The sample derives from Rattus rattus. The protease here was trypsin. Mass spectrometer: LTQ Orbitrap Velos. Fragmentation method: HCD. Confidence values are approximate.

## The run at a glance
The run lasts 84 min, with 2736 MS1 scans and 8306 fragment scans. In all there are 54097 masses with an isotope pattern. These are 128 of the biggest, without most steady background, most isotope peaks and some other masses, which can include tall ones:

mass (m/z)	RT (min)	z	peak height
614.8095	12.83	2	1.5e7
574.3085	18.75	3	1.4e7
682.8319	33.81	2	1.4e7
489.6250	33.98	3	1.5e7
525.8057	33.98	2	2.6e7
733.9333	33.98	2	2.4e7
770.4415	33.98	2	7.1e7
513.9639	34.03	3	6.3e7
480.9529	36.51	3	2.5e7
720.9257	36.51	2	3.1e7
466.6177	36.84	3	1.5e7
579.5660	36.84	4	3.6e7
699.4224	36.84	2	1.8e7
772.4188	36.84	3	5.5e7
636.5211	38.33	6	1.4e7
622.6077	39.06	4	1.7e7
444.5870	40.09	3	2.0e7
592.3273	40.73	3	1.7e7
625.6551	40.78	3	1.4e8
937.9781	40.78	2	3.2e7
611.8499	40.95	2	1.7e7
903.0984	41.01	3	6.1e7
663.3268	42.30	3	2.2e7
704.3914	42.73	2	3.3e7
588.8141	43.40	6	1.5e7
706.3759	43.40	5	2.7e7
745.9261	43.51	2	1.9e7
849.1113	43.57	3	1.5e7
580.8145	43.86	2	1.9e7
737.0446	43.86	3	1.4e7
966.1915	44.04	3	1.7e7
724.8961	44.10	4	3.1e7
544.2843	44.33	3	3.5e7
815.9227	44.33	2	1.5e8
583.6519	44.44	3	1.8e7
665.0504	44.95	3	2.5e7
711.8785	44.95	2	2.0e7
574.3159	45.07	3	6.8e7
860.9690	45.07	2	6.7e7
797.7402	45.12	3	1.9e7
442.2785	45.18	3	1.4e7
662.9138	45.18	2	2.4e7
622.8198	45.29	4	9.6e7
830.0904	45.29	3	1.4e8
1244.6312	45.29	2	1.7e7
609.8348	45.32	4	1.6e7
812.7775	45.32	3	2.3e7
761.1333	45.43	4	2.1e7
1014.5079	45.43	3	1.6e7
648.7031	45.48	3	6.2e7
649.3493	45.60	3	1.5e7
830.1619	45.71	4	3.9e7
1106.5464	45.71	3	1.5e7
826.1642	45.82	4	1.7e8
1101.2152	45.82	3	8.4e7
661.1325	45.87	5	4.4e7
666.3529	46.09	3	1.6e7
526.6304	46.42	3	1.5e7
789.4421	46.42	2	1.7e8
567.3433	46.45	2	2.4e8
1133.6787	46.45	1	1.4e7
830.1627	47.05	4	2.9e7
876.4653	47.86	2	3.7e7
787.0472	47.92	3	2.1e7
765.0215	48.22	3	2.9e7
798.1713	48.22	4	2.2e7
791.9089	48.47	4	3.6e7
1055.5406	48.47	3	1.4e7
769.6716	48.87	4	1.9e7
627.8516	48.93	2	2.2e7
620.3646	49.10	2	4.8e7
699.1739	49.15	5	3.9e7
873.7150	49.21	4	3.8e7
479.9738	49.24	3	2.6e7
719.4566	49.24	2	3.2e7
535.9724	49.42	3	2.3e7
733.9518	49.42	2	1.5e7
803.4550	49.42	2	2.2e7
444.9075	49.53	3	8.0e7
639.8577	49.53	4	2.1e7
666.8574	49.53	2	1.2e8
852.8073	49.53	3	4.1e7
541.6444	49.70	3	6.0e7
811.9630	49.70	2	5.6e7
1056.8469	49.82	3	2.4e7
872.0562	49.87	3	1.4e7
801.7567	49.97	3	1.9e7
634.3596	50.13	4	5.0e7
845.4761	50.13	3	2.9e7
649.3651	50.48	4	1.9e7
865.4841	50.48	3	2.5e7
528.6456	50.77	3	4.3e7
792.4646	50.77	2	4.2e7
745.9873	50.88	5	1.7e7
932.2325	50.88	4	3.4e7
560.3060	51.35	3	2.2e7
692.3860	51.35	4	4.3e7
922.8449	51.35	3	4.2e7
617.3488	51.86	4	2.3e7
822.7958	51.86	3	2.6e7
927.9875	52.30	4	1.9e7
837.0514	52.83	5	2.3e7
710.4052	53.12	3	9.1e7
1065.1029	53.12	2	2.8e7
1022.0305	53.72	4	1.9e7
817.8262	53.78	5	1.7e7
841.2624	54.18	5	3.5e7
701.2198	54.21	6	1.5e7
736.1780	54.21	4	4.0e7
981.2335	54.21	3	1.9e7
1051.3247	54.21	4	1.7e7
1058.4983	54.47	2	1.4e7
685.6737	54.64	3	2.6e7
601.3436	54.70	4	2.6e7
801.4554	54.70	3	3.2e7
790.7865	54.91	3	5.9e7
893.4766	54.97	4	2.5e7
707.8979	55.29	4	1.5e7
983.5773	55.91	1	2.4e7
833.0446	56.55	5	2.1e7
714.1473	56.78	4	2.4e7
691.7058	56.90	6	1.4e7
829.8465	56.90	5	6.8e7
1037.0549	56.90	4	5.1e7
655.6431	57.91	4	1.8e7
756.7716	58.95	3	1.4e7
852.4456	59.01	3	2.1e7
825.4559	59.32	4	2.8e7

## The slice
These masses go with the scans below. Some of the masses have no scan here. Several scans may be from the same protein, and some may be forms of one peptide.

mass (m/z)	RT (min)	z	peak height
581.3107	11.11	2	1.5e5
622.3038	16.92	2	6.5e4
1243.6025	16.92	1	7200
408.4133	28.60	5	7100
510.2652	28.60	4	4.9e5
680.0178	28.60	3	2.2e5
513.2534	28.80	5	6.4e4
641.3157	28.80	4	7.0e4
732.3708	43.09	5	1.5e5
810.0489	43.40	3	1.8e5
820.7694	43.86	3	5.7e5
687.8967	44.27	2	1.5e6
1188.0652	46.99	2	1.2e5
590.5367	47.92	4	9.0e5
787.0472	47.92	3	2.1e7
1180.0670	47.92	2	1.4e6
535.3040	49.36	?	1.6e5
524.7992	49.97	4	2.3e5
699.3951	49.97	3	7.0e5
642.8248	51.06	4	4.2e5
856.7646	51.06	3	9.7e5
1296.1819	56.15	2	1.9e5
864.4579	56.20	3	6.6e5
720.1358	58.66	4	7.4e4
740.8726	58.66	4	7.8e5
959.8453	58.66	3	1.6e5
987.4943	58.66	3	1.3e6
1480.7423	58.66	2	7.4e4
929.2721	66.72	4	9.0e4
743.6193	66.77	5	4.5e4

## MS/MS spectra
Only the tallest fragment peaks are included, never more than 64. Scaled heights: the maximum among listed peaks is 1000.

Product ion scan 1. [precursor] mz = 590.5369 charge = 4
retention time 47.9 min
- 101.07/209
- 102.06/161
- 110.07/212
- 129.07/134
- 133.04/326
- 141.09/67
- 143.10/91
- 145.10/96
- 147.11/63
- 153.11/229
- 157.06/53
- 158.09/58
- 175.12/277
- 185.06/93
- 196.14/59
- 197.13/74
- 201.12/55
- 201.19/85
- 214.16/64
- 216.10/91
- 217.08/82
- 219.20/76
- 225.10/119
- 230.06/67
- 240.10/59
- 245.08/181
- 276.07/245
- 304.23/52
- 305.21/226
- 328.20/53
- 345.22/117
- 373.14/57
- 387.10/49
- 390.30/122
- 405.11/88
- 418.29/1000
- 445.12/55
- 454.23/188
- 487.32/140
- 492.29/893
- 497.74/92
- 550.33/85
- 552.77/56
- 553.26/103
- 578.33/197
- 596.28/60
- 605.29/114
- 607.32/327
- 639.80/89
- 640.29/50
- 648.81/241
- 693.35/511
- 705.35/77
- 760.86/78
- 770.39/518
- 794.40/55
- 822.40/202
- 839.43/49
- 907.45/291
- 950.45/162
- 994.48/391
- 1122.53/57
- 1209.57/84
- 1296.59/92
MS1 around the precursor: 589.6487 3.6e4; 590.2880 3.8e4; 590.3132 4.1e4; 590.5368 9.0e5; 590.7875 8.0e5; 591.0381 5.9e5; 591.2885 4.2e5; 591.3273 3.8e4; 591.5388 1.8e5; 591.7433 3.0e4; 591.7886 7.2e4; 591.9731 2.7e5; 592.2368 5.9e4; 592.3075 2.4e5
Annotated peaks:
  101.07 immonium Q
  102.06 immonium E
  110.07 immonium H
  133.04 immonium C(cam)
  158.09 y(1)-NH3
  175.12 y(1)
  201.12 int(LS)
  216.10 int(SQ)
  217.08 int(DE-CO)
  225.10 int(SH)
  245.08 int(DE)
  276.07 int(C[+57.0215]D)
  305.21 whole tag
  328.20 y(3)-NH3
  345.22 y(3)
  373.14 int(DEQ)
  387.10 int(C[+57.0215]DE-H2O)
  390.30 a(1)
  405.11 int(C[+57.0215]DE)
  418.29 b(1)
  454.23 y(7)++
  492.29 y(4)
  497.74 y(8)++
  550.33 a(2)
  552.77 y(9)-H2O++
  553.26 y(9)-NH3++
  578.33 b(2)
  596.28 y(10)-H2O++
  605.29 y(10)++
  607.32 y(5)
  639.80 y(11)-H2O++
  640.29 y(11)-NH3++
  648.81 y(11)++
  693.35 b(3)
  705.35 y(12)++
  760.86 y(13)-NH3++
  770.39 y(6)
  794.40 a(4)
  822.40 b(4)
  907.45 y(7)
  950.45 b(5)
  994.48 y(8)
  1122.53 y(9)
  1209.57 y(10)
  1296.59 y(11)
Best hit: [+304.2054]-LC[+57.0215]DEQLSSQSHYDFGLR (0.99)
Source protein: Cytoplasmic dynein 1 heavy chain 1 (Dync1h1, P38650, Rattus norvegicus)

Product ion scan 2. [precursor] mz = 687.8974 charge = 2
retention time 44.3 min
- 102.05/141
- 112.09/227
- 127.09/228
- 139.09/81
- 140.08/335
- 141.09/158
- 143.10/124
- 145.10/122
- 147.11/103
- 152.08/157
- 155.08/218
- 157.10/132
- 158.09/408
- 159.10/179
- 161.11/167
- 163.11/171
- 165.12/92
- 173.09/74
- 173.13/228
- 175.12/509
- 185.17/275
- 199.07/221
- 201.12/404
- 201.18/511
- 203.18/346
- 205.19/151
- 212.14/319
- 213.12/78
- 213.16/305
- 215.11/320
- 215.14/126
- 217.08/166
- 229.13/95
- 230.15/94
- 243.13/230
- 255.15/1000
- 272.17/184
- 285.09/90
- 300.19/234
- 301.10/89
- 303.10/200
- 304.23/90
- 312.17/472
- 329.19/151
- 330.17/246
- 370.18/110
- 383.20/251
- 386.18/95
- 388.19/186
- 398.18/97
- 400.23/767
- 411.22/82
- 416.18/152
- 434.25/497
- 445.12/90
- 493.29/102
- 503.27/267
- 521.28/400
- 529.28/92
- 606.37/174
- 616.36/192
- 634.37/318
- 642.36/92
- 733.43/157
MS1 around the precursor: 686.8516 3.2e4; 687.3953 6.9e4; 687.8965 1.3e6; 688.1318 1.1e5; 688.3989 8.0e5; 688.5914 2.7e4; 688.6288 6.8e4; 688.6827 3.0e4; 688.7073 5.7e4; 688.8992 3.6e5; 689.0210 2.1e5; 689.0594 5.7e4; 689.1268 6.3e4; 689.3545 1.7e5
Annotated peaks:
  102.05 immonium E
  112.09 immonium R-NH3
  127.09 int(GP-CO)
  155.08 int(GP)
  158.09 y(1)-NH3
  173.13 int(SL-CO)
  175.12 y(1)
  185.17 int(LV-CO)
  201.12 int(SL)
  213.16 int(LV)
  215.14 int(LE-CO)
  243.13 int(LE)
  255.15 y(2)-NH3
  272.17 y(2)
  300.19 int(SLV)
  312.17 y(3)-NH3
  329.19 y(3)
  383.20 y(4)-NH3
  400.23 y(4)
  434.25 b(1)
  493.29 a(2)
  503.27 b(2)-H2O
  521.28 b(2)
  529.28 y(5)
  606.37 a(3)
  616.36 b(3)-H2O
  634.37 b(3)
  642.36 y(6)
  733.43 b(4)
Best hit: [+304.2054]-ESLVLEAGPR (0.99)
Source protein: 5-azacytidine induced gene 1 (Predicted), isoform CRA_a (Cep131, A6HLA8, Rattus norvegicus)

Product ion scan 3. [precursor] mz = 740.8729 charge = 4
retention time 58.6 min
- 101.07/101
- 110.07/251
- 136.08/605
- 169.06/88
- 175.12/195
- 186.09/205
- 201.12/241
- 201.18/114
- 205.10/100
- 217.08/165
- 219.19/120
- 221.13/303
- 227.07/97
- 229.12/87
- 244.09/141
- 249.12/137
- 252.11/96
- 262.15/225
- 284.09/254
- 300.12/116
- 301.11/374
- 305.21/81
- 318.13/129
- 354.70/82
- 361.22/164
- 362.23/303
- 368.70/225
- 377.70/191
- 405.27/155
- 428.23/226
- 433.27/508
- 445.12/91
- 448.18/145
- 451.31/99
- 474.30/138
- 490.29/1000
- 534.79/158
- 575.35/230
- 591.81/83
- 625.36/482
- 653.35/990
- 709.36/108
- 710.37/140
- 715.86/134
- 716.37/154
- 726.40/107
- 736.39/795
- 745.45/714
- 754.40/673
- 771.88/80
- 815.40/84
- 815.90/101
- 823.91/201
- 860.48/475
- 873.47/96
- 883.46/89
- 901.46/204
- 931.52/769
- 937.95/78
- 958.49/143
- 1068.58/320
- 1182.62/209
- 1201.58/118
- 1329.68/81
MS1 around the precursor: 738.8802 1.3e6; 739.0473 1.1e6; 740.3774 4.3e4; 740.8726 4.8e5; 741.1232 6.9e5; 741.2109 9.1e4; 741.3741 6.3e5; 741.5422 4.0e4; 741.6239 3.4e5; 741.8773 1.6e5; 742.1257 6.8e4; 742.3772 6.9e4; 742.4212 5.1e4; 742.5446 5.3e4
Annotated peaks:
  101.07 immonium Q
  110.07 immonium H
  136.08 immonium Y
  175.12 y(1)
  186.09 int(GQ)
  201.12 int(IS)
  205.10 int(FG)
  217.08 int(SE)
  221.13 int(TF-CO)
  229.12 int(DI)
  244.09 int(QD)
  249.12 int(TF)
  252.11 int(NH)
  262.15 y(2)
  300.12 int(SET-H2O)
  301.11 int(GQD)
  305.21 whole tag
  318.13 int(SET)
  361.22 y(3)
  362.23 b(1)
  405.27 a(2)
  433.27 b(2)
  448.18 int(FGQD)
  474.30 y(4)
  490.29 b(3)
  534.79 y(10)++
  575.35 y(5)
  591.81 y(11)++
  625.36 a(4)
  653.35 b(4)
  715.86 y(13)++
  716.37 y(13)++ 13C
  726.40 a(5)
  745.45 y(7)
  754.40 b(5)
  771.88 y(14)-NH3++
  815.40 y(15)-NH3++
  815.90 y(15)-NH3++ 13C
  823.91 y(15)++
  860.48 y(8)
  873.47 a(6)
  883.46 b(6)-H2O
  901.46 b(6)
  931.52 y(9)
  937.95 y(17)++
  958.49 b(7)
  1068.58 y(10)
  1182.62 y(11)
  1201.58 b(9)
  1329.68 y(12)
Best hit: [+304.2054]-GAGYTFGQDISETFNHAN[+0.9840]GLTLVSR (0.99)
Source protein: Serine/threonine-protein phosphatase 2A catalytic subunit alpha isoform (Ppp2ca, P63331, Rattus norvegicus) (or a close relative)

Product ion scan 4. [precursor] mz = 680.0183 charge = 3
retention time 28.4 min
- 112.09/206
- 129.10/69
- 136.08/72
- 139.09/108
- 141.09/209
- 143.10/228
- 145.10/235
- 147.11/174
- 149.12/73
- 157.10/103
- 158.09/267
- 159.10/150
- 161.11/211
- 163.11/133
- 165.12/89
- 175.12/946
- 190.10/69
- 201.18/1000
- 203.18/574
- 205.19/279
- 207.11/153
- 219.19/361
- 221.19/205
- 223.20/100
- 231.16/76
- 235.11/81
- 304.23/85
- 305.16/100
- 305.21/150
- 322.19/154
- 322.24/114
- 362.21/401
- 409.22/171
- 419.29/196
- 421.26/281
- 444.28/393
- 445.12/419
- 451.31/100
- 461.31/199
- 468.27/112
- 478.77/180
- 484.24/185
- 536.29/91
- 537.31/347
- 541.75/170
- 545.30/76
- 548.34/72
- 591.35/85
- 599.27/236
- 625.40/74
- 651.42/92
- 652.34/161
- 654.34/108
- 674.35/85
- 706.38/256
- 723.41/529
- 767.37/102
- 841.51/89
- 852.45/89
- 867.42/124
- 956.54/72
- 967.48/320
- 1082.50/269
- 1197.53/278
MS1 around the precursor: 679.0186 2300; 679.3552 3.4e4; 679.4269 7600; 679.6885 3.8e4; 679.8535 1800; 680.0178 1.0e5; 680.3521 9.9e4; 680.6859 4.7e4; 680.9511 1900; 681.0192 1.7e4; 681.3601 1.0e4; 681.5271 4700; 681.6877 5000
Annotated peaks:
  112.09 immonium R-NH3
  158.09 y(1)-NH3
  175.12 y(1)
  207.11 int(SF-CO)
  231.16 b(1)++
  235.11 int(SF)
  305.16 y(2)-NH3
  305.21 whole tag
  322.19 y(2)
  362.21 b(3)++
  409.22 y(3)
  421.26 y(4)++
  461.31 b(1)
  478.77 y(5)++
  484.24 b(5)++
  536.29 y(6)++
  541.75 b(6)++
  591.35 b(2)-NH3
  599.27 b(7)++
  674.35 precursor-NH3+++
  706.38 b(3)-NH3
  723.41 b(3)
  841.51 y(4)
  852.45 b(4)
  956.54 y(5)
  967.48 b(5)
  1082.50 b(6)
  1197.53 b(7)
Best hit: [+304.2054]-RFDEDDDK[+304.2054]SFR (0.99)
Source protein: PTPRF interacting protein alpha 1 (Ppfia1, A0A0G2K3L9, Rattus norvegicus)

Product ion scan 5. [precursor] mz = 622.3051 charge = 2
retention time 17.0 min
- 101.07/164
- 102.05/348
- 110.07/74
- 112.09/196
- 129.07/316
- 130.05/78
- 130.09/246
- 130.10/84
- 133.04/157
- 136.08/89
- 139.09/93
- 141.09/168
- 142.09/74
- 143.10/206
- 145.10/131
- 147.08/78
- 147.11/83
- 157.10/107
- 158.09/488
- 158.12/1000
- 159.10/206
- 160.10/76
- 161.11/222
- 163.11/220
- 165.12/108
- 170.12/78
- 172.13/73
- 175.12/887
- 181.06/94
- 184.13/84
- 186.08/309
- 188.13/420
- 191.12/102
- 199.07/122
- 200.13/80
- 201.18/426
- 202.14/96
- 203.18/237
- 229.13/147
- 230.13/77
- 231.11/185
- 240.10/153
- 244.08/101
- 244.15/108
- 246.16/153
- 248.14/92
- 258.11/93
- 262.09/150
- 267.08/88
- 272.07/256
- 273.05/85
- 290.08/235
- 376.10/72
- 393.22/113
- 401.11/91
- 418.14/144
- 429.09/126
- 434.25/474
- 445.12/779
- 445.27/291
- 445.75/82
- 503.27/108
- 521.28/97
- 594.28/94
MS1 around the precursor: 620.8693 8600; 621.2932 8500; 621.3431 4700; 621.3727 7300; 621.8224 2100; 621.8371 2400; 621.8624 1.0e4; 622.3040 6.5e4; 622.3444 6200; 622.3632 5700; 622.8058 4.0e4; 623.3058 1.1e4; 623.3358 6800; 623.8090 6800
Annotated peaks:
  101.07 immonium Q
  102.05 immonium E
  112.09 immonium R-NH3
  133.04 immonium C(cam)
  158.09 y(1)-NH3
  175.12 y(1)
  229.13 y(2)-NH3
  246.16 y(2)
  393.22 y(3)
  434.25 b(1)
  503.27 y(4)-H2O
  521.28 y(4)
  594.28 b(2)
Best hit: [+304.2054]-EC[+57.0215]EQFAR (0.99)
Source protein: Exocyst complex component (Exoc6b, A0ABK0M2U2, Rattus norvegicus)

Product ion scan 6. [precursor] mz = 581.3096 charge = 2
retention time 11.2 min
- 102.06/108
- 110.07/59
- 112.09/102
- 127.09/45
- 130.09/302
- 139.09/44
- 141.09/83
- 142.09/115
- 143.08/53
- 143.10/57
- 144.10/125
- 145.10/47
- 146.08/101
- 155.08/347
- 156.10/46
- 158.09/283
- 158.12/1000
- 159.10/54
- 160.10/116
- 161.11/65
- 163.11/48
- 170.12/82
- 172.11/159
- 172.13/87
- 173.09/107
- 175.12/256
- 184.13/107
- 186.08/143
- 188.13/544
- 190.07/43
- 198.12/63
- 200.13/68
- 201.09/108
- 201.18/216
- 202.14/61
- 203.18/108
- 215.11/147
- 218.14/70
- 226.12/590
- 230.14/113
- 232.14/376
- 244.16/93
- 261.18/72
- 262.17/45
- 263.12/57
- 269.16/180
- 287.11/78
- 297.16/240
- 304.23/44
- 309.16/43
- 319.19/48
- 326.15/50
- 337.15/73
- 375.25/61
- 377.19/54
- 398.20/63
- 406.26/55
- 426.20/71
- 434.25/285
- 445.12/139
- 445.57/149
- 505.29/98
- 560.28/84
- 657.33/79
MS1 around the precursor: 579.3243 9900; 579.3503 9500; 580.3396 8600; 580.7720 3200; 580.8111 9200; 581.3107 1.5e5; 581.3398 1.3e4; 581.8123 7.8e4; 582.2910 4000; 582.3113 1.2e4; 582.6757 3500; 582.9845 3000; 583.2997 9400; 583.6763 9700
Annotated peaks:
  102.06 immonium E
  112.09 immonium R-NH3
  158.09 y(1)-NH3
  175.12 y(1)
  215.11 y(2)-NH3
  232.14 y(2)
  406.26 a(1)
  434.25 b(1)
  505.29 b(2)
  560.28 y(6)
  657.33 y(7)
Best hit: [+304.2054]-EAPGAAEGR (0.99)
Source protein: Solute carrier family 12 member 9 (Slc12a9, Q66HR0, Rattus norvegicus)

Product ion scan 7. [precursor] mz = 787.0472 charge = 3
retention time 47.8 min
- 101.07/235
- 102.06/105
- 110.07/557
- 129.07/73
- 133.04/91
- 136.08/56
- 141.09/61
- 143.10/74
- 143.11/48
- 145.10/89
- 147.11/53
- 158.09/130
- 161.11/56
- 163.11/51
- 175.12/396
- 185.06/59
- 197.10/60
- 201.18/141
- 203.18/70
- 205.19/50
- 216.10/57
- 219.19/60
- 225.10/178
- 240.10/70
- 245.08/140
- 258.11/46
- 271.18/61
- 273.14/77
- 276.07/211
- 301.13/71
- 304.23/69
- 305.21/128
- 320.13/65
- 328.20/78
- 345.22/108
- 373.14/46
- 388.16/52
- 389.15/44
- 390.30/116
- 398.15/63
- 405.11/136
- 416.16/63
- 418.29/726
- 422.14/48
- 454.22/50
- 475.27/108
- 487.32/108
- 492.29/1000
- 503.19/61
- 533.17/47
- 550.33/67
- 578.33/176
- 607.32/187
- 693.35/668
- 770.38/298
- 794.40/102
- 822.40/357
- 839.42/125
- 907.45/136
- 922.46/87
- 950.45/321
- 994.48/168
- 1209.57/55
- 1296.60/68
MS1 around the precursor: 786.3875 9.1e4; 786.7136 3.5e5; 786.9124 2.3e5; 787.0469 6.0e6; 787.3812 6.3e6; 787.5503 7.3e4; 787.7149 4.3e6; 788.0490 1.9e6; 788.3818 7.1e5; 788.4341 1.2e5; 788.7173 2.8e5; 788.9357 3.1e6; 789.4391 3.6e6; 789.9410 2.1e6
The same neutral mass as scan 1, in a different charge state and at about the same time. The peaks in common include scan 1's y(4), y(5), y(6), y(7), y(7)++, y(8), y(10) and y(11).
Annotated peaks:
  101.07 immonium Q
  102.06 immonium E
  110.07 immonium H
  133.04 immonium C(cam)
  136.08 immonium Y
  158.09 y(1)-NH3
  175.12 y(1)
  197.10 int(SH-CO)
  216.10 int(SQ)
  225.10 int(SH)
  240.10 int(EQ-H2O)
  245.08 int(DE)
  258.11 int(EQ)
  271.18 y(2)-NH3
  273.14 int(HY-CO)
  276.07 int(C[+57.0215]D)
  301.13 int(HY)
  305.21 whole tag
  320.13 int(DFG)
  328.20 y(3)-NH3
  345.22 y(3)
  373.14 int(DEQ)
  388.16 int(SHY)
  390.30 a(1)
  405.11 int(C[+57.0215]DE)
  416.16 int(HYD)
  418.29 b(1)
  454.22 y(7)++
  475.27 y(4)-NH3
  492.29 y(4)
  503.19 int(SHYD)
  533.17 int(C[+57.0215]DEQ)
  550.33 a(2)
  578.33 b(2)
  607.32 y(5)
  693.35 b(3)
  770.38 y(6)
  794.40 a(4)
  822.40 b(4)
  907.45 y(7)
  922.46 a(5)
  950.45 b(5)
  994.48 y(8)
  1209.57 y(10)
  1296.60 y(11)
Best hit: [+304.2054]-LC[+57.0215]DEQLSSQSHYDFGLR (0.99)
Source protein: Cytoplasmic dynein 1 heavy chain 1 (Dync1h1, P38650, Rattus norvegicus)

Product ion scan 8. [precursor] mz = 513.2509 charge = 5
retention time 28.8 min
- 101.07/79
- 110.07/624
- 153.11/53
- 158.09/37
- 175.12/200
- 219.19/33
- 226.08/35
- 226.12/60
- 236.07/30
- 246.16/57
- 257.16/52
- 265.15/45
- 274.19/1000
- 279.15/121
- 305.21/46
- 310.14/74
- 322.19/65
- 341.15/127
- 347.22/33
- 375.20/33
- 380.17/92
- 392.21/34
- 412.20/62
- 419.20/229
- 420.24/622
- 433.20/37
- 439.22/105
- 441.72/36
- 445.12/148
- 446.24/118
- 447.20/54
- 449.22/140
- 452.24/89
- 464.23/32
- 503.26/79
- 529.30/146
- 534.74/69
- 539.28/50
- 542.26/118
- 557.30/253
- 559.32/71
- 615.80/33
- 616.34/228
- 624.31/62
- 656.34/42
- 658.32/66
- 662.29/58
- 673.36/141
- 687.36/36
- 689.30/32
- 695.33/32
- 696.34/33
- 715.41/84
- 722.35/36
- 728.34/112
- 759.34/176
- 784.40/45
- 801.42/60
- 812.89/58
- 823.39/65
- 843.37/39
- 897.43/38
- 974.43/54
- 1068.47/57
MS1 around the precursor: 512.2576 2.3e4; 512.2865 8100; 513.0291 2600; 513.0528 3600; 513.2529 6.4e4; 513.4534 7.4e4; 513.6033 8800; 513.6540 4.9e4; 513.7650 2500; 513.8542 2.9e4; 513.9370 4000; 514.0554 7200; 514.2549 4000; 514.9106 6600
Annotated peaks:
  101.07 immonium Q
  110.07 immonium H
  158.09 y(1)-NH3
  175.12 y(1)
  226.12 int(PQ)
  257.16 y(2)-NH3
  274.19 y(2)
  279.15 b(2)++
  305.21 whole tag
  310.14 int(DPP)
  341.15 int(PQD)
  380.17 int(HQN)
  392.21 y(7)-H2O++
  419.20 int(DFR)
  420.24 b(1)
  439.22 b(8)+++
  446.24 y(4)
  447.20 int(PPDH)
  449.22 b(5)++
  529.30 a(2)
  539.28 b(2)-H2O
  542.26 b(11)+++
  557.30 b(2)
  559.32 y(5)
  615.80 y(11)-NH3++
  624.31 y(11)++
  656.34 y(6)-NH3
  658.32 b(8)++
  673.36 y(6)
  689.30 int(PPDHQN)
  759.34 int(PQDFRD)
  784.40 y(7)-NH3
  801.42 y(7)
  812.89 b(11)++
  897.43 b(5)
Best hit: [+304.2054]-DHPQDFRDPPDHQNLGDVR (0.99)
Source protein: Ral guanine nucleotide dissociation stimulator like 3 (Ralgdsl3, A0ABK0LCF5, Rattus norvegicus)

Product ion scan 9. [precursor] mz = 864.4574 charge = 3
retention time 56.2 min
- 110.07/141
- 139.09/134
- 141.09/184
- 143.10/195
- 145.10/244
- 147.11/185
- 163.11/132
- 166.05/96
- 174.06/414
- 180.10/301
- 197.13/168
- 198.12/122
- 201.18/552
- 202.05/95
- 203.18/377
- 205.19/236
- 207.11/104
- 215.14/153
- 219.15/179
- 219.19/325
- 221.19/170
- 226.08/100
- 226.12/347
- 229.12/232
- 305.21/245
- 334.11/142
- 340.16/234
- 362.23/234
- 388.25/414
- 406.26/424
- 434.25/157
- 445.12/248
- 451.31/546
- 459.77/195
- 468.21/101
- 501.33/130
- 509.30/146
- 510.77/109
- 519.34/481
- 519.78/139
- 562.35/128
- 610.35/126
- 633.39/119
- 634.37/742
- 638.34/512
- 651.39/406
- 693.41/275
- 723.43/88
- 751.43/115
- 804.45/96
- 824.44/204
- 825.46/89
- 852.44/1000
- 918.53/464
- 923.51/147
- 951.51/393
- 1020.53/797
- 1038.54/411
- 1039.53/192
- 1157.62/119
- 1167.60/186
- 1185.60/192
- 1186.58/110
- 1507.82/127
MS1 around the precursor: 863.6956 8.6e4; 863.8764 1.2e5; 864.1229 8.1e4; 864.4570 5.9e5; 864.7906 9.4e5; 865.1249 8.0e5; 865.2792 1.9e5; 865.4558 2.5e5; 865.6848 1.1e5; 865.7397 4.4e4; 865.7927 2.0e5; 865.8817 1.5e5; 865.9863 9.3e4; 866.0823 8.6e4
Annotated peaks:
  305.21 whole tag
  340.16 int(PQN)
  406.26 b(1)
  451.31 y(1)
  459.77 y(5)++
  468.21 int(PQNQ)
  501.33 b(2)-H2O
  519.34 b(2)
  562.35 y(2)-NH3
  634.37 b(3)
  693.41 y(3)
  804.45 y(4)-NH3
  824.44 a(4)
  825.46 a(4) 13C
  852.44 b(4)
  918.53 y(5)
  923.51 a(5)
  951.51 b(5)
  1020.53 b(6)-H2O
  1038.54 b(6)
  1039.53 b(6) 13C
  1157.62 a(7)
  1167.60 b(7)-H2O
  1185.60 b(7)
Best hit: [+304.2054]-TIDW[+31.9898]VSFVEIM[+15.9949]PQNQK[+304.2054] (0.90)
Source protein: ATP synthase peripheral stalk subunit d, mitochondrial (Atp5pd, P31399, Rattus norvegicus)

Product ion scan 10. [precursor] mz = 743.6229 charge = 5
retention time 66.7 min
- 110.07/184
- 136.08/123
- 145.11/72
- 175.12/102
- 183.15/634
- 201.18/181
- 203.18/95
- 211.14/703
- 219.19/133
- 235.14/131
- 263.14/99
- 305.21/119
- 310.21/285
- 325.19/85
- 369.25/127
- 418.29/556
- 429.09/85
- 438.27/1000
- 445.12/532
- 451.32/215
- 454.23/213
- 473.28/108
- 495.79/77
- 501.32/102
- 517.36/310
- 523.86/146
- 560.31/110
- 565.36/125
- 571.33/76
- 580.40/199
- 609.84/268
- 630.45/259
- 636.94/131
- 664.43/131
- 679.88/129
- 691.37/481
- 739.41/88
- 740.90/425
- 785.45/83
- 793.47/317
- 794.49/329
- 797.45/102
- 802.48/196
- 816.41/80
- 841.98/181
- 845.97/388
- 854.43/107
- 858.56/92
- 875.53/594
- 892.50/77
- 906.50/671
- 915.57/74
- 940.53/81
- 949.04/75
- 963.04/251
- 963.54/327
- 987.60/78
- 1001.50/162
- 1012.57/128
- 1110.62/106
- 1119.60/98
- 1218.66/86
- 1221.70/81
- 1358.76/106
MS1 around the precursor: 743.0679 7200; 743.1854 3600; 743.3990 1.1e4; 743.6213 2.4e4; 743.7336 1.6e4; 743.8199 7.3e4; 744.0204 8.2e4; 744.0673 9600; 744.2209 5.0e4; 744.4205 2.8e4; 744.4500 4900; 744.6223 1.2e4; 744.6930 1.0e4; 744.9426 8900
Annotated peaks:
  110.07 immonium H
  136.08 immonium Y
  175.12 y(1)
  183.15 int(PL-CO)
  211.14 int(PL)
  235.14 int(VY-CO)
  263.14 int(VY)
  305.21 whole tag
  310.21 int(LVP)
  325.19 int(PLN)
  418.29 b(1)
  438.27 y(5)++
  454.23 int(PLNE)
  473.28 int(PLVY)
  495.79 y(6)++
  517.36 b(2)
  560.31 y(7)++
  609.84 y(8)++
  630.45 b(3)
  679.88 b(9)++
  691.37 y(9)++
  740.90 y(10)++
  797.45 y(11)++
  841.98 b(12)++
  845.97 y(12)++
  858.56 b(5)
  875.53 y(5)
  906.50 b(13)++
  963.04 b(14)++
  963.54 b(14)++ 13C
  987.60 b(6)
  1012.57 b(15)++
  1119.60 y(7)
  1218.66 y(8)
  1221.70 b(8)
  1358.76 b(9)
Best hit: [+304.2054]-IVLLDESFHPLNELVPLVYVEDPK[+304.2054]GNR (0.90)
Source protein: Alpha-2-macroglobulin (A2M, Q7SIH1, Bos taurus), a common contaminant

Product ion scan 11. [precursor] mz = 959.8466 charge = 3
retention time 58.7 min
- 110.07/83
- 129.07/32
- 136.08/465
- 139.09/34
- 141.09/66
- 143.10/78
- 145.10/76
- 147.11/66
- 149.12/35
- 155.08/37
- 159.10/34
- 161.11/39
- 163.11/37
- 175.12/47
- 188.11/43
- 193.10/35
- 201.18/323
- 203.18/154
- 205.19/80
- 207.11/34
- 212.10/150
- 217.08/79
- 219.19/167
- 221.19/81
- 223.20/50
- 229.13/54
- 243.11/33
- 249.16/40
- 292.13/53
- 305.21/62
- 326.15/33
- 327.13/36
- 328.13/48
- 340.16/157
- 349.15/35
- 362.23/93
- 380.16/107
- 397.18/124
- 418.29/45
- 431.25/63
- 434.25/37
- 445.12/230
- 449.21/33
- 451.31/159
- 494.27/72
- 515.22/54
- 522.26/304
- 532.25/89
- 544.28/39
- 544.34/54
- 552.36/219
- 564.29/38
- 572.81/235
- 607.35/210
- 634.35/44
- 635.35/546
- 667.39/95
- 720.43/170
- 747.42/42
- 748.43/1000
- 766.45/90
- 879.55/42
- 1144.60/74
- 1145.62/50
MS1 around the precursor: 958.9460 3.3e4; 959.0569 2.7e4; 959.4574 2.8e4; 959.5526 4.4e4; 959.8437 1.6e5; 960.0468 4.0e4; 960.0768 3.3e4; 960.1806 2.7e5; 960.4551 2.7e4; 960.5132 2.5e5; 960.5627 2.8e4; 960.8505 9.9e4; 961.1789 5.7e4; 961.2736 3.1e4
Annotated peaks:
  129.07 int(AG)
  136.08 immonium Y
  212.10 int(PN)
  217.08 int(SE)
  243.11 int(NQ)
  292.13 int(GAY)
  305.21 whole tag
  340.16 int(PNQ)
  349.15 int(QGY)
  362.23 b(1)
  397.18 int(PNQG)
  451.31 y(1)
  494.27 a(2)
  522.26 b(2)
  552.36 y(2)
  607.35 a(3)
  635.35 b(3)
  667.39 y(3)
  720.43 a(4)
  748.43 b(4)
  766.45 y(4)
  879.55 y(5)
  1144.60 b(8)
  1145.62 b(8) 13C
Best hit: [+304.2054]-GC[+57.0215]LLPNQGYLSEAGAYLVDTK[+304.2054] (0.99)
Source protein: Phosphatidylinositol 4-kinase type 2-beta (Pi4k2b, Q5XIL2, Rattus norvegicus)

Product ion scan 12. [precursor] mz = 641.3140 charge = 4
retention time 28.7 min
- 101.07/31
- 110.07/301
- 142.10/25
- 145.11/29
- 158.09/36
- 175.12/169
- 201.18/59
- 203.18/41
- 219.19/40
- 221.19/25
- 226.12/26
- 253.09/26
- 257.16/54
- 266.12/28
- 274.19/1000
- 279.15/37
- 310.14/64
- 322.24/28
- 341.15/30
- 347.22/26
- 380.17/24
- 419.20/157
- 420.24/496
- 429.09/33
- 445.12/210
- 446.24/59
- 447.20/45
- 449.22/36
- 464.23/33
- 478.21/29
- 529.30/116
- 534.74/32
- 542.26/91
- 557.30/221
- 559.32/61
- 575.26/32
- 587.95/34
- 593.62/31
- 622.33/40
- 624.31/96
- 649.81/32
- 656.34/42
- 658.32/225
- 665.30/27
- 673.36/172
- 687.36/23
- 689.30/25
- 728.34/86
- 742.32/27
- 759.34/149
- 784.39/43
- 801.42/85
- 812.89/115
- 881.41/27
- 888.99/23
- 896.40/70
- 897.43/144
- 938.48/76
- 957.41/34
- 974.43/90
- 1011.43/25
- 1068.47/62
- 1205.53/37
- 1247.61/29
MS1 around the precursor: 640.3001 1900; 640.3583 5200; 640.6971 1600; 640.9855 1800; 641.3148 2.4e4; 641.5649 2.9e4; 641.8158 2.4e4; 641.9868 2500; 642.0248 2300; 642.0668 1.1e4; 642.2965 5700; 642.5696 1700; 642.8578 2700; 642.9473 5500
The same neutral mass as scan 8, at another charge and at about the same time. Shared peaks include scan 8's b(11)+++, y(1), y(2), y(4), y(5), y(6), y(7) and y(11)++.
Annotated peaks:
  101.07 immonium Q
  110.07 immonium H
  158.09 y(1)-NH3
  175.12 y(1)
  226.12 int(PQ)
  253.09 int(DH)
  257.16 y(2)-NH3
  266.12 int(HQ)
  274.19 y(2)
  279.15 b(2)++
  310.14 int(DPP)
  341.15 int(PQD)
  380.17 int(HQN)
  419.20 int(DFR)
  420.24 b(1)
  446.24 y(4)
  447.20 int(PPDH)
  449.22 b(5)++
  478.21 int(HPQD)
  529.30 a(2)
  542.26 b(11)+++
  557.30 b(2)
  559.32 y(5)
  575.26 int(PPDHQ)
  587.95 b(12)+++
  624.31 y(11)++
  649.81 b(8)-NH3++
  656.34 y(6)-NH3
  658.32 b(8)++
  673.36 y(6)
  689.30 int(PPDHQN)
  759.34 int(PQDFRD)
  784.39 y(7)-NH3
  801.42 y(7)
  812.89 b(11)++
  881.41 b(12)++
  897.43 b(5)
  938.48 y(8)
  1247.61 y(11)
Best hit: [+304.2054]-DHPQDFRDPPDHQNLGDVR (0.99)
Source protein: Ral guanine nucleotide dissociation stimulator like 3 (Ralgdsl3, A0ABK0LCF5, Rattus norvegicus)

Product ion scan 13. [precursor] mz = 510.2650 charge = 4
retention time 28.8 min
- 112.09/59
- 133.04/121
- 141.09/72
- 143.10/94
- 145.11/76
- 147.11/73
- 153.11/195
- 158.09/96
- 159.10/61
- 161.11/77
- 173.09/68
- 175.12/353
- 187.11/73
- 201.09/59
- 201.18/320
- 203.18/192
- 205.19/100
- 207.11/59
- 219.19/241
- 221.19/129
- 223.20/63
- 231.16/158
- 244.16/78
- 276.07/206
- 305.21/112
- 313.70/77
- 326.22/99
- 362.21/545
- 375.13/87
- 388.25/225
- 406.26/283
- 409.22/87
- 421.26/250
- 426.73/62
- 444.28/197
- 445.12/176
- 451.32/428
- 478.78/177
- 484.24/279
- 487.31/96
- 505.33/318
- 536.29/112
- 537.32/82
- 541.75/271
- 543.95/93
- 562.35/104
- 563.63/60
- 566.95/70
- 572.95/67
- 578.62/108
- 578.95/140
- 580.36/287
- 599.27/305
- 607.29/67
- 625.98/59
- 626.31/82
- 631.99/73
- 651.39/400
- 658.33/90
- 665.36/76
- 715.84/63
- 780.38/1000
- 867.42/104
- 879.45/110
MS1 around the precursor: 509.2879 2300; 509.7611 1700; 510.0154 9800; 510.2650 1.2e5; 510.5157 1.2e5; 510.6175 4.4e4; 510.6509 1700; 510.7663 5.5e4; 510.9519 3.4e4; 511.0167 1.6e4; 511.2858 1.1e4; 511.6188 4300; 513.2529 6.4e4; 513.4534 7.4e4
The same neutral mass as scan 4, at another charge and at about the same time. Recurring here: that scan's b(5)++, b(6)++, b(7)++, y(1), y(3), y(4)++, y(5)++ and y(6)++.
Annotated peaks:
  112.09 immonium R-NH3
  158.09 y(1)-NH3
  175.12 y(1)
  231.16 b(1)++
  305.21 whole tag
  362.21 b(3)++
  409.22 y(3)
  421.26 y(4)++
  426.73 b(4)++
  478.78 y(5)++
  484.24 b(5)++
  536.29 y(6)++
  541.75 b(6)++
  543.95 b(8)+++
  572.95 b(9)+++
  599.27 b(7)++
  658.33 y(8)++
  715.84 y(9)++
Best hit: [+304.2054]-RFDEDDDK[+304.2054]SFR (0.99)
Source protein: PTPRF interacting protein alpha 1 (Ppfia1, A0A0G2K3L9, Rattus norvegicus)

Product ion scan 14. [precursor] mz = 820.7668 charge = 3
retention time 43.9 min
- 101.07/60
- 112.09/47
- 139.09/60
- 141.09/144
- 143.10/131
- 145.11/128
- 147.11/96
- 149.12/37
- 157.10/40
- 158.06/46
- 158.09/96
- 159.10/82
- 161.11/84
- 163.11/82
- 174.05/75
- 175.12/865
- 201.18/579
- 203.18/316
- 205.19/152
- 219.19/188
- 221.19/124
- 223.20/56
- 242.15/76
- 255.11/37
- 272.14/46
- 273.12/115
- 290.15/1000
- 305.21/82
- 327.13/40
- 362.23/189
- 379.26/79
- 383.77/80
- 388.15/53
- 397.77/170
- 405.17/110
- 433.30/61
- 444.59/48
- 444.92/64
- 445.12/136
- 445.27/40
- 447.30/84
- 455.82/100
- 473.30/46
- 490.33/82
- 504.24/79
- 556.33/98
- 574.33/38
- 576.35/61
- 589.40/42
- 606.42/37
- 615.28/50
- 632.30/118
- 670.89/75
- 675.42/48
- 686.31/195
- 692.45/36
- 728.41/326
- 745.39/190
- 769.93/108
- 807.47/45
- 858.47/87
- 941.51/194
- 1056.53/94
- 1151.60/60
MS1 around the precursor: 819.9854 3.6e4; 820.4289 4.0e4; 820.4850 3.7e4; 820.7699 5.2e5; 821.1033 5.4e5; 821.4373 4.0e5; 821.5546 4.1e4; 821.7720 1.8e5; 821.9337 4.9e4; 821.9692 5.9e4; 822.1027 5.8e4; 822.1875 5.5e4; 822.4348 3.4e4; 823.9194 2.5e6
Annotated peaks:
  101.07 immonium Q
  112.09 immonium R-NH3
  158.09 y(1)-NH3
  175.12 y(1)
  242.15 int(LQ)
  272.14 y(2)-H2O
  273.12 y(2)-NH3
  290.15 y(2)
  305.21 whole tag
  362.23 b(1)
  388.15 y(3)-NH3
  397.77 b(2)++
  405.17 y(3)
  447.30 b(3)++
  504.24 y(4)
  556.33 b(4)++
  615.28 y(5)-NH3
  632.30 y(5)
  670.89 b(6)++
  728.41 b(7)++
  745.39 y(6)
  858.47 y(7)
  941.51 y(8)-CH4SO
  1056.53 y(9)-CH4SO
Best hit: [+304.2054]-GK[+304.2054]VW[+31.9898]TQDM[+15.9949]ILQVDDR (0.90)
Source protein: Epidermal growth factor receptor kinase substrate 8 (Eps8, F1M3L7, Rattus norvegicus)

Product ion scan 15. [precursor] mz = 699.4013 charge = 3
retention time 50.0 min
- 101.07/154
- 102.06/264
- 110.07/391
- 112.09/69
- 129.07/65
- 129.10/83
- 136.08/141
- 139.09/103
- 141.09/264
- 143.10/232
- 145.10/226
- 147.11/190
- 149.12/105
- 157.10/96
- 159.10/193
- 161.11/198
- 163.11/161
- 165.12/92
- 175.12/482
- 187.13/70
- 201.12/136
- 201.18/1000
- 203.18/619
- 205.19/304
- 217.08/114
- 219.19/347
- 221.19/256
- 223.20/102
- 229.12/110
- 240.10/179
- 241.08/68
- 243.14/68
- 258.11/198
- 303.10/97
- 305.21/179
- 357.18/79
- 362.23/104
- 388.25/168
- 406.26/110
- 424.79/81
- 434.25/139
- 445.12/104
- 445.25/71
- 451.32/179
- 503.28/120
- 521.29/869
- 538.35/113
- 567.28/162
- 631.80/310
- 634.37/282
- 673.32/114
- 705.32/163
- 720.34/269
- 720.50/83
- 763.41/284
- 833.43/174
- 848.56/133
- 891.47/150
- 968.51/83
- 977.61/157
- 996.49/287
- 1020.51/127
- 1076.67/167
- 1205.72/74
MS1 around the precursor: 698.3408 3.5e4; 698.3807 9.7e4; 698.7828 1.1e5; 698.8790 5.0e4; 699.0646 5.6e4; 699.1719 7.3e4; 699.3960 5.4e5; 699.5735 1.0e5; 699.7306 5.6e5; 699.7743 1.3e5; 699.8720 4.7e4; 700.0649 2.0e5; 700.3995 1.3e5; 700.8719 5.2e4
Annotated peaks:
  101.07 immonium Q
  102.06 immonium E
  112.09 immonium R-NH3
  175.12 y(1)
  305.21 whole tag
  357.18 int(QEV)
  406.26 b(1)
  424.79 y(4)++
  503.28 b(2)-H2O
  521.29 b(2)
  634.37 b(3)
  720.50 y(3)
  763.41 b(4)
  848.56 y(4)
  891.47 b(5)
  977.61 y(5)
  1020.51 b(6)
  1076.67 y(6)
  1205.72 y(7)
Best hit: [+304.2054]-TDLEQEVEQLK[+304.2054]R (0.90)
Source protein: Optineurin (Optn, Q8R5M4, Rattus norvegicus)

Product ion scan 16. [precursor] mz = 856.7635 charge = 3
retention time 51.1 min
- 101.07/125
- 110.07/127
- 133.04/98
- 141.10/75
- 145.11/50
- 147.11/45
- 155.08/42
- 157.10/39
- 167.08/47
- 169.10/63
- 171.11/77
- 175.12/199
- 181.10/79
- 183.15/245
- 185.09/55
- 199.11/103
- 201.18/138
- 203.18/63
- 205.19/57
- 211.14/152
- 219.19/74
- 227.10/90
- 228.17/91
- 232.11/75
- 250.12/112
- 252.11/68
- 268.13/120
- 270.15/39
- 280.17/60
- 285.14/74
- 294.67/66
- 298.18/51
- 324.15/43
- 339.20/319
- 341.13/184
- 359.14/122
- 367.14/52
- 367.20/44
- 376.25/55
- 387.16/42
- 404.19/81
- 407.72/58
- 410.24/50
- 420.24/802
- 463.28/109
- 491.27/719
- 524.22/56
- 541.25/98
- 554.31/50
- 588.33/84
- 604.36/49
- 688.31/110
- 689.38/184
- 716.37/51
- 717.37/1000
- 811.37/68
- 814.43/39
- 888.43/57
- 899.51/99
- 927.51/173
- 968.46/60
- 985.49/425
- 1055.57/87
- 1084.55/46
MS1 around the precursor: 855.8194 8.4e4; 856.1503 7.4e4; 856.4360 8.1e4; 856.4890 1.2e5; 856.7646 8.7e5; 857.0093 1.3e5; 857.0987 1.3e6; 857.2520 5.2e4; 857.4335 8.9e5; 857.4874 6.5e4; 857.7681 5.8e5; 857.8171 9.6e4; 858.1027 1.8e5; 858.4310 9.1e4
Annotated peaks:
  101.07 immonium Q
  110.07 immonium H
  133.04 immonium C(cam)
  141.10 int(AP-CO)
  157.10 int(PS-CO)
  167.08 int(PS-H2O)
  169.10 int(AP)
  171.11 int(PT-CO)
  175.12 y(1)
  181.10 int(PT-H2O)
  183.15 int(PL-CO)
  185.09 int(PS)
  199.11 int(PT)
  211.14 int(PL)
  227.10 int(PE)
  252.11 int(HN)
  270.15 int(APT)
  280.17 int(PSL-H2O)
  285.14 int(FH)
  298.18 int(PSL)
  324.15 int(PEP)
  339.20 int(PLQ)
  341.13 int(PTC[+57.0215]-H2O)
  359.14 int(PTC[+57.0215])
  367.14 int(HND)
  387.16 y(3)-NH3
  404.19 y(3)
  410.24 int(PLQA)
  420.24 b(1)
  463.28 a(2)
  491.27 b(2)
  524.22 y(4)-NH3
  541.25 y(4)
  588.33 b(3)
  688.31 y(5)
  689.38 a(4)
  717.37 b(4)
  814.43 b(5)
  888.43 y(7)
  899.51 a(6)
  927.51 b(6)
  968.46 y(8)-NH3
  985.49 y(8)
  1055.57 b(7)
  1084.55 y(9)
Best hit: [+304.2054]-DAPEPLQAPTC[+57.0215]VPSLFHNDR (0.99)
Source protein: Poly [ADP-ribose] polymerase (Parp4, A0A096MK99, Rattus norvegicus)

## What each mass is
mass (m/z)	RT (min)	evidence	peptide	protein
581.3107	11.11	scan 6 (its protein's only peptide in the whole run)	[+304.2054]-EAPGAAEGR	Slc12a9 (rests on one peptide)
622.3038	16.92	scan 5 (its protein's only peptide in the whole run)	[+304.2054]-EC[+57.0215]EQFAR	Exoc6b (rests on one peptide)
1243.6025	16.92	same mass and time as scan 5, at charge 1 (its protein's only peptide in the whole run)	[+304.2054]-EC[+57.0215]EQFAR	Exoc6b (rests on one peptide)
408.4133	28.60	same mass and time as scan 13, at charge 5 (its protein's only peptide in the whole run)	[+304.2054]-RFDEDDDK[+304.2054]SFR	Ppfia1 (rests on one peptide)
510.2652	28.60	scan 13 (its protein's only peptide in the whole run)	[+304.2054]-RFDEDDDK[+304.2054]SFR	Ppfia1 (rests on one peptide)
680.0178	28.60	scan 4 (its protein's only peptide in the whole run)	[+304.2054]-RFDEDDDK[+304.2054]SFR	Ppfia1 (rests on one peptide)
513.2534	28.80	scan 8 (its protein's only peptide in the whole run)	[+304.2054]-DHPQDFRDPPDHQNLGDVR	Ralgdsl3 (rests on one peptide)
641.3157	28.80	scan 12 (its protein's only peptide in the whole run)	[+304.2054]-DHPQDFRDPPDHQNLGDVR	Ralgdsl3 (rests on one peptide)
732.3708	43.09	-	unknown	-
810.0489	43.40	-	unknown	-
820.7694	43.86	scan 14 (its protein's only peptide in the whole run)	[+304.2054]-GK[+304.2054]VW[+31.9898]TQDM[+15.9949]ILQVDDR	Eps8 (rests on one peptide)
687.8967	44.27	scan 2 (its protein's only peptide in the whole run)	[+304.2054]-ESLVLEAGPR	Cep131 (rests on one peptide)
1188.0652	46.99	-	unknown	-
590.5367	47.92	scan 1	[+304.2054]-LC[+57.0215]DEQLSSQSHYDFGLR	Dync1h1
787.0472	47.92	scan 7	[+304.2054]-LC[+57.0215]DEQLSSQSHYDFGLR	Dync1h1
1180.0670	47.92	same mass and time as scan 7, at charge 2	[+304.2054]-LC[+57.0215]DEQLSSQSHYDFGLR	Dync1h1
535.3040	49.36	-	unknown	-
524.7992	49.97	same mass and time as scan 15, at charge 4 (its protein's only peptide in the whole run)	[+304.2054]-TDLEQEVEQLK[+304.2054]R	Optn (rests on one peptide)
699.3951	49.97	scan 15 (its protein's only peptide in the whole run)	[+304.2054]-TDLEQEVEQLK[+304.2054]R	Optn (rests on one peptide)
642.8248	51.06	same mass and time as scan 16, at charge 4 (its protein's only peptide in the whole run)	[+304.2054]-DAPEPLQAPTC[+57.0215]VPSLFHNDR	Parp4 (rests on one peptide)
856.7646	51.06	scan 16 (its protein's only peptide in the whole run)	[+304.2054]-DAPEPLQAPTC[+57.0215]VPSLFHNDR	Parp4 (rests on one peptide)
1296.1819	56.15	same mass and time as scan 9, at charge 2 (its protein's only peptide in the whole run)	[+304.2054]-TIDW[+31.9898]VSFVEIM[+15.9949]PQNQK[+304.2054]	Atp5pd (rests on one peptide)
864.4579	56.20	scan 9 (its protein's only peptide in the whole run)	[+304.2054]-TIDW[+31.9898]VSFVEIM[+15.9949]PQNQK[+304.2054]	Atp5pd (rests on one peptide)
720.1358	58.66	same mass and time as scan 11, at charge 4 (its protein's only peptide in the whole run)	[+304.2054]-GC[+57.0215]LLPNQGYLSEAGAYLVDTK[+304.2054]	Pi4k2b (rests on one peptide)
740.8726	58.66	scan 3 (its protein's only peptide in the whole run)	[+304.2054]-GAGYTFGQDISETFNHAN[+0.9840]GLTLVSR	Ppp2ca (or a close relative) (rests on one peptide)
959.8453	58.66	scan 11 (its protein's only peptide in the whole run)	[+304.2054]-GC[+57.0215]LLPNQGYLSEAGAYLVDTK[+304.2054]	Pi4k2b (rests on one peptide)
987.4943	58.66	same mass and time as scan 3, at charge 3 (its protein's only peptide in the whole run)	[+304.2054]-GAGYTFGQDISETFNHAN[+0.9840]GLTLVSR	Ppp2ca (or a close relative) (rests on one peptide)
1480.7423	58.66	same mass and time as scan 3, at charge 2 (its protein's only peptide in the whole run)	[+304.2054]-GAGYTFGQDISETFNHAN[+0.9840]GLTLVSR	Ppp2ca (or a close relative) (rests on one peptide)
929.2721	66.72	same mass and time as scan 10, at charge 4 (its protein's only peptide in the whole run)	[+304.2054]-IVLLDESFHPLNELVPLVYVEDPK[+304.2054]GNR	A2M of Bos taurus, a contaminant (rests on one peptide)
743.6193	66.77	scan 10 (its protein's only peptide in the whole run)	[+304.2054]-IVLLDESFHPLNELVPLVYVEDPK[+304.2054]GNR	A2M of Bos taurus, a contaminant (rests on one peptide)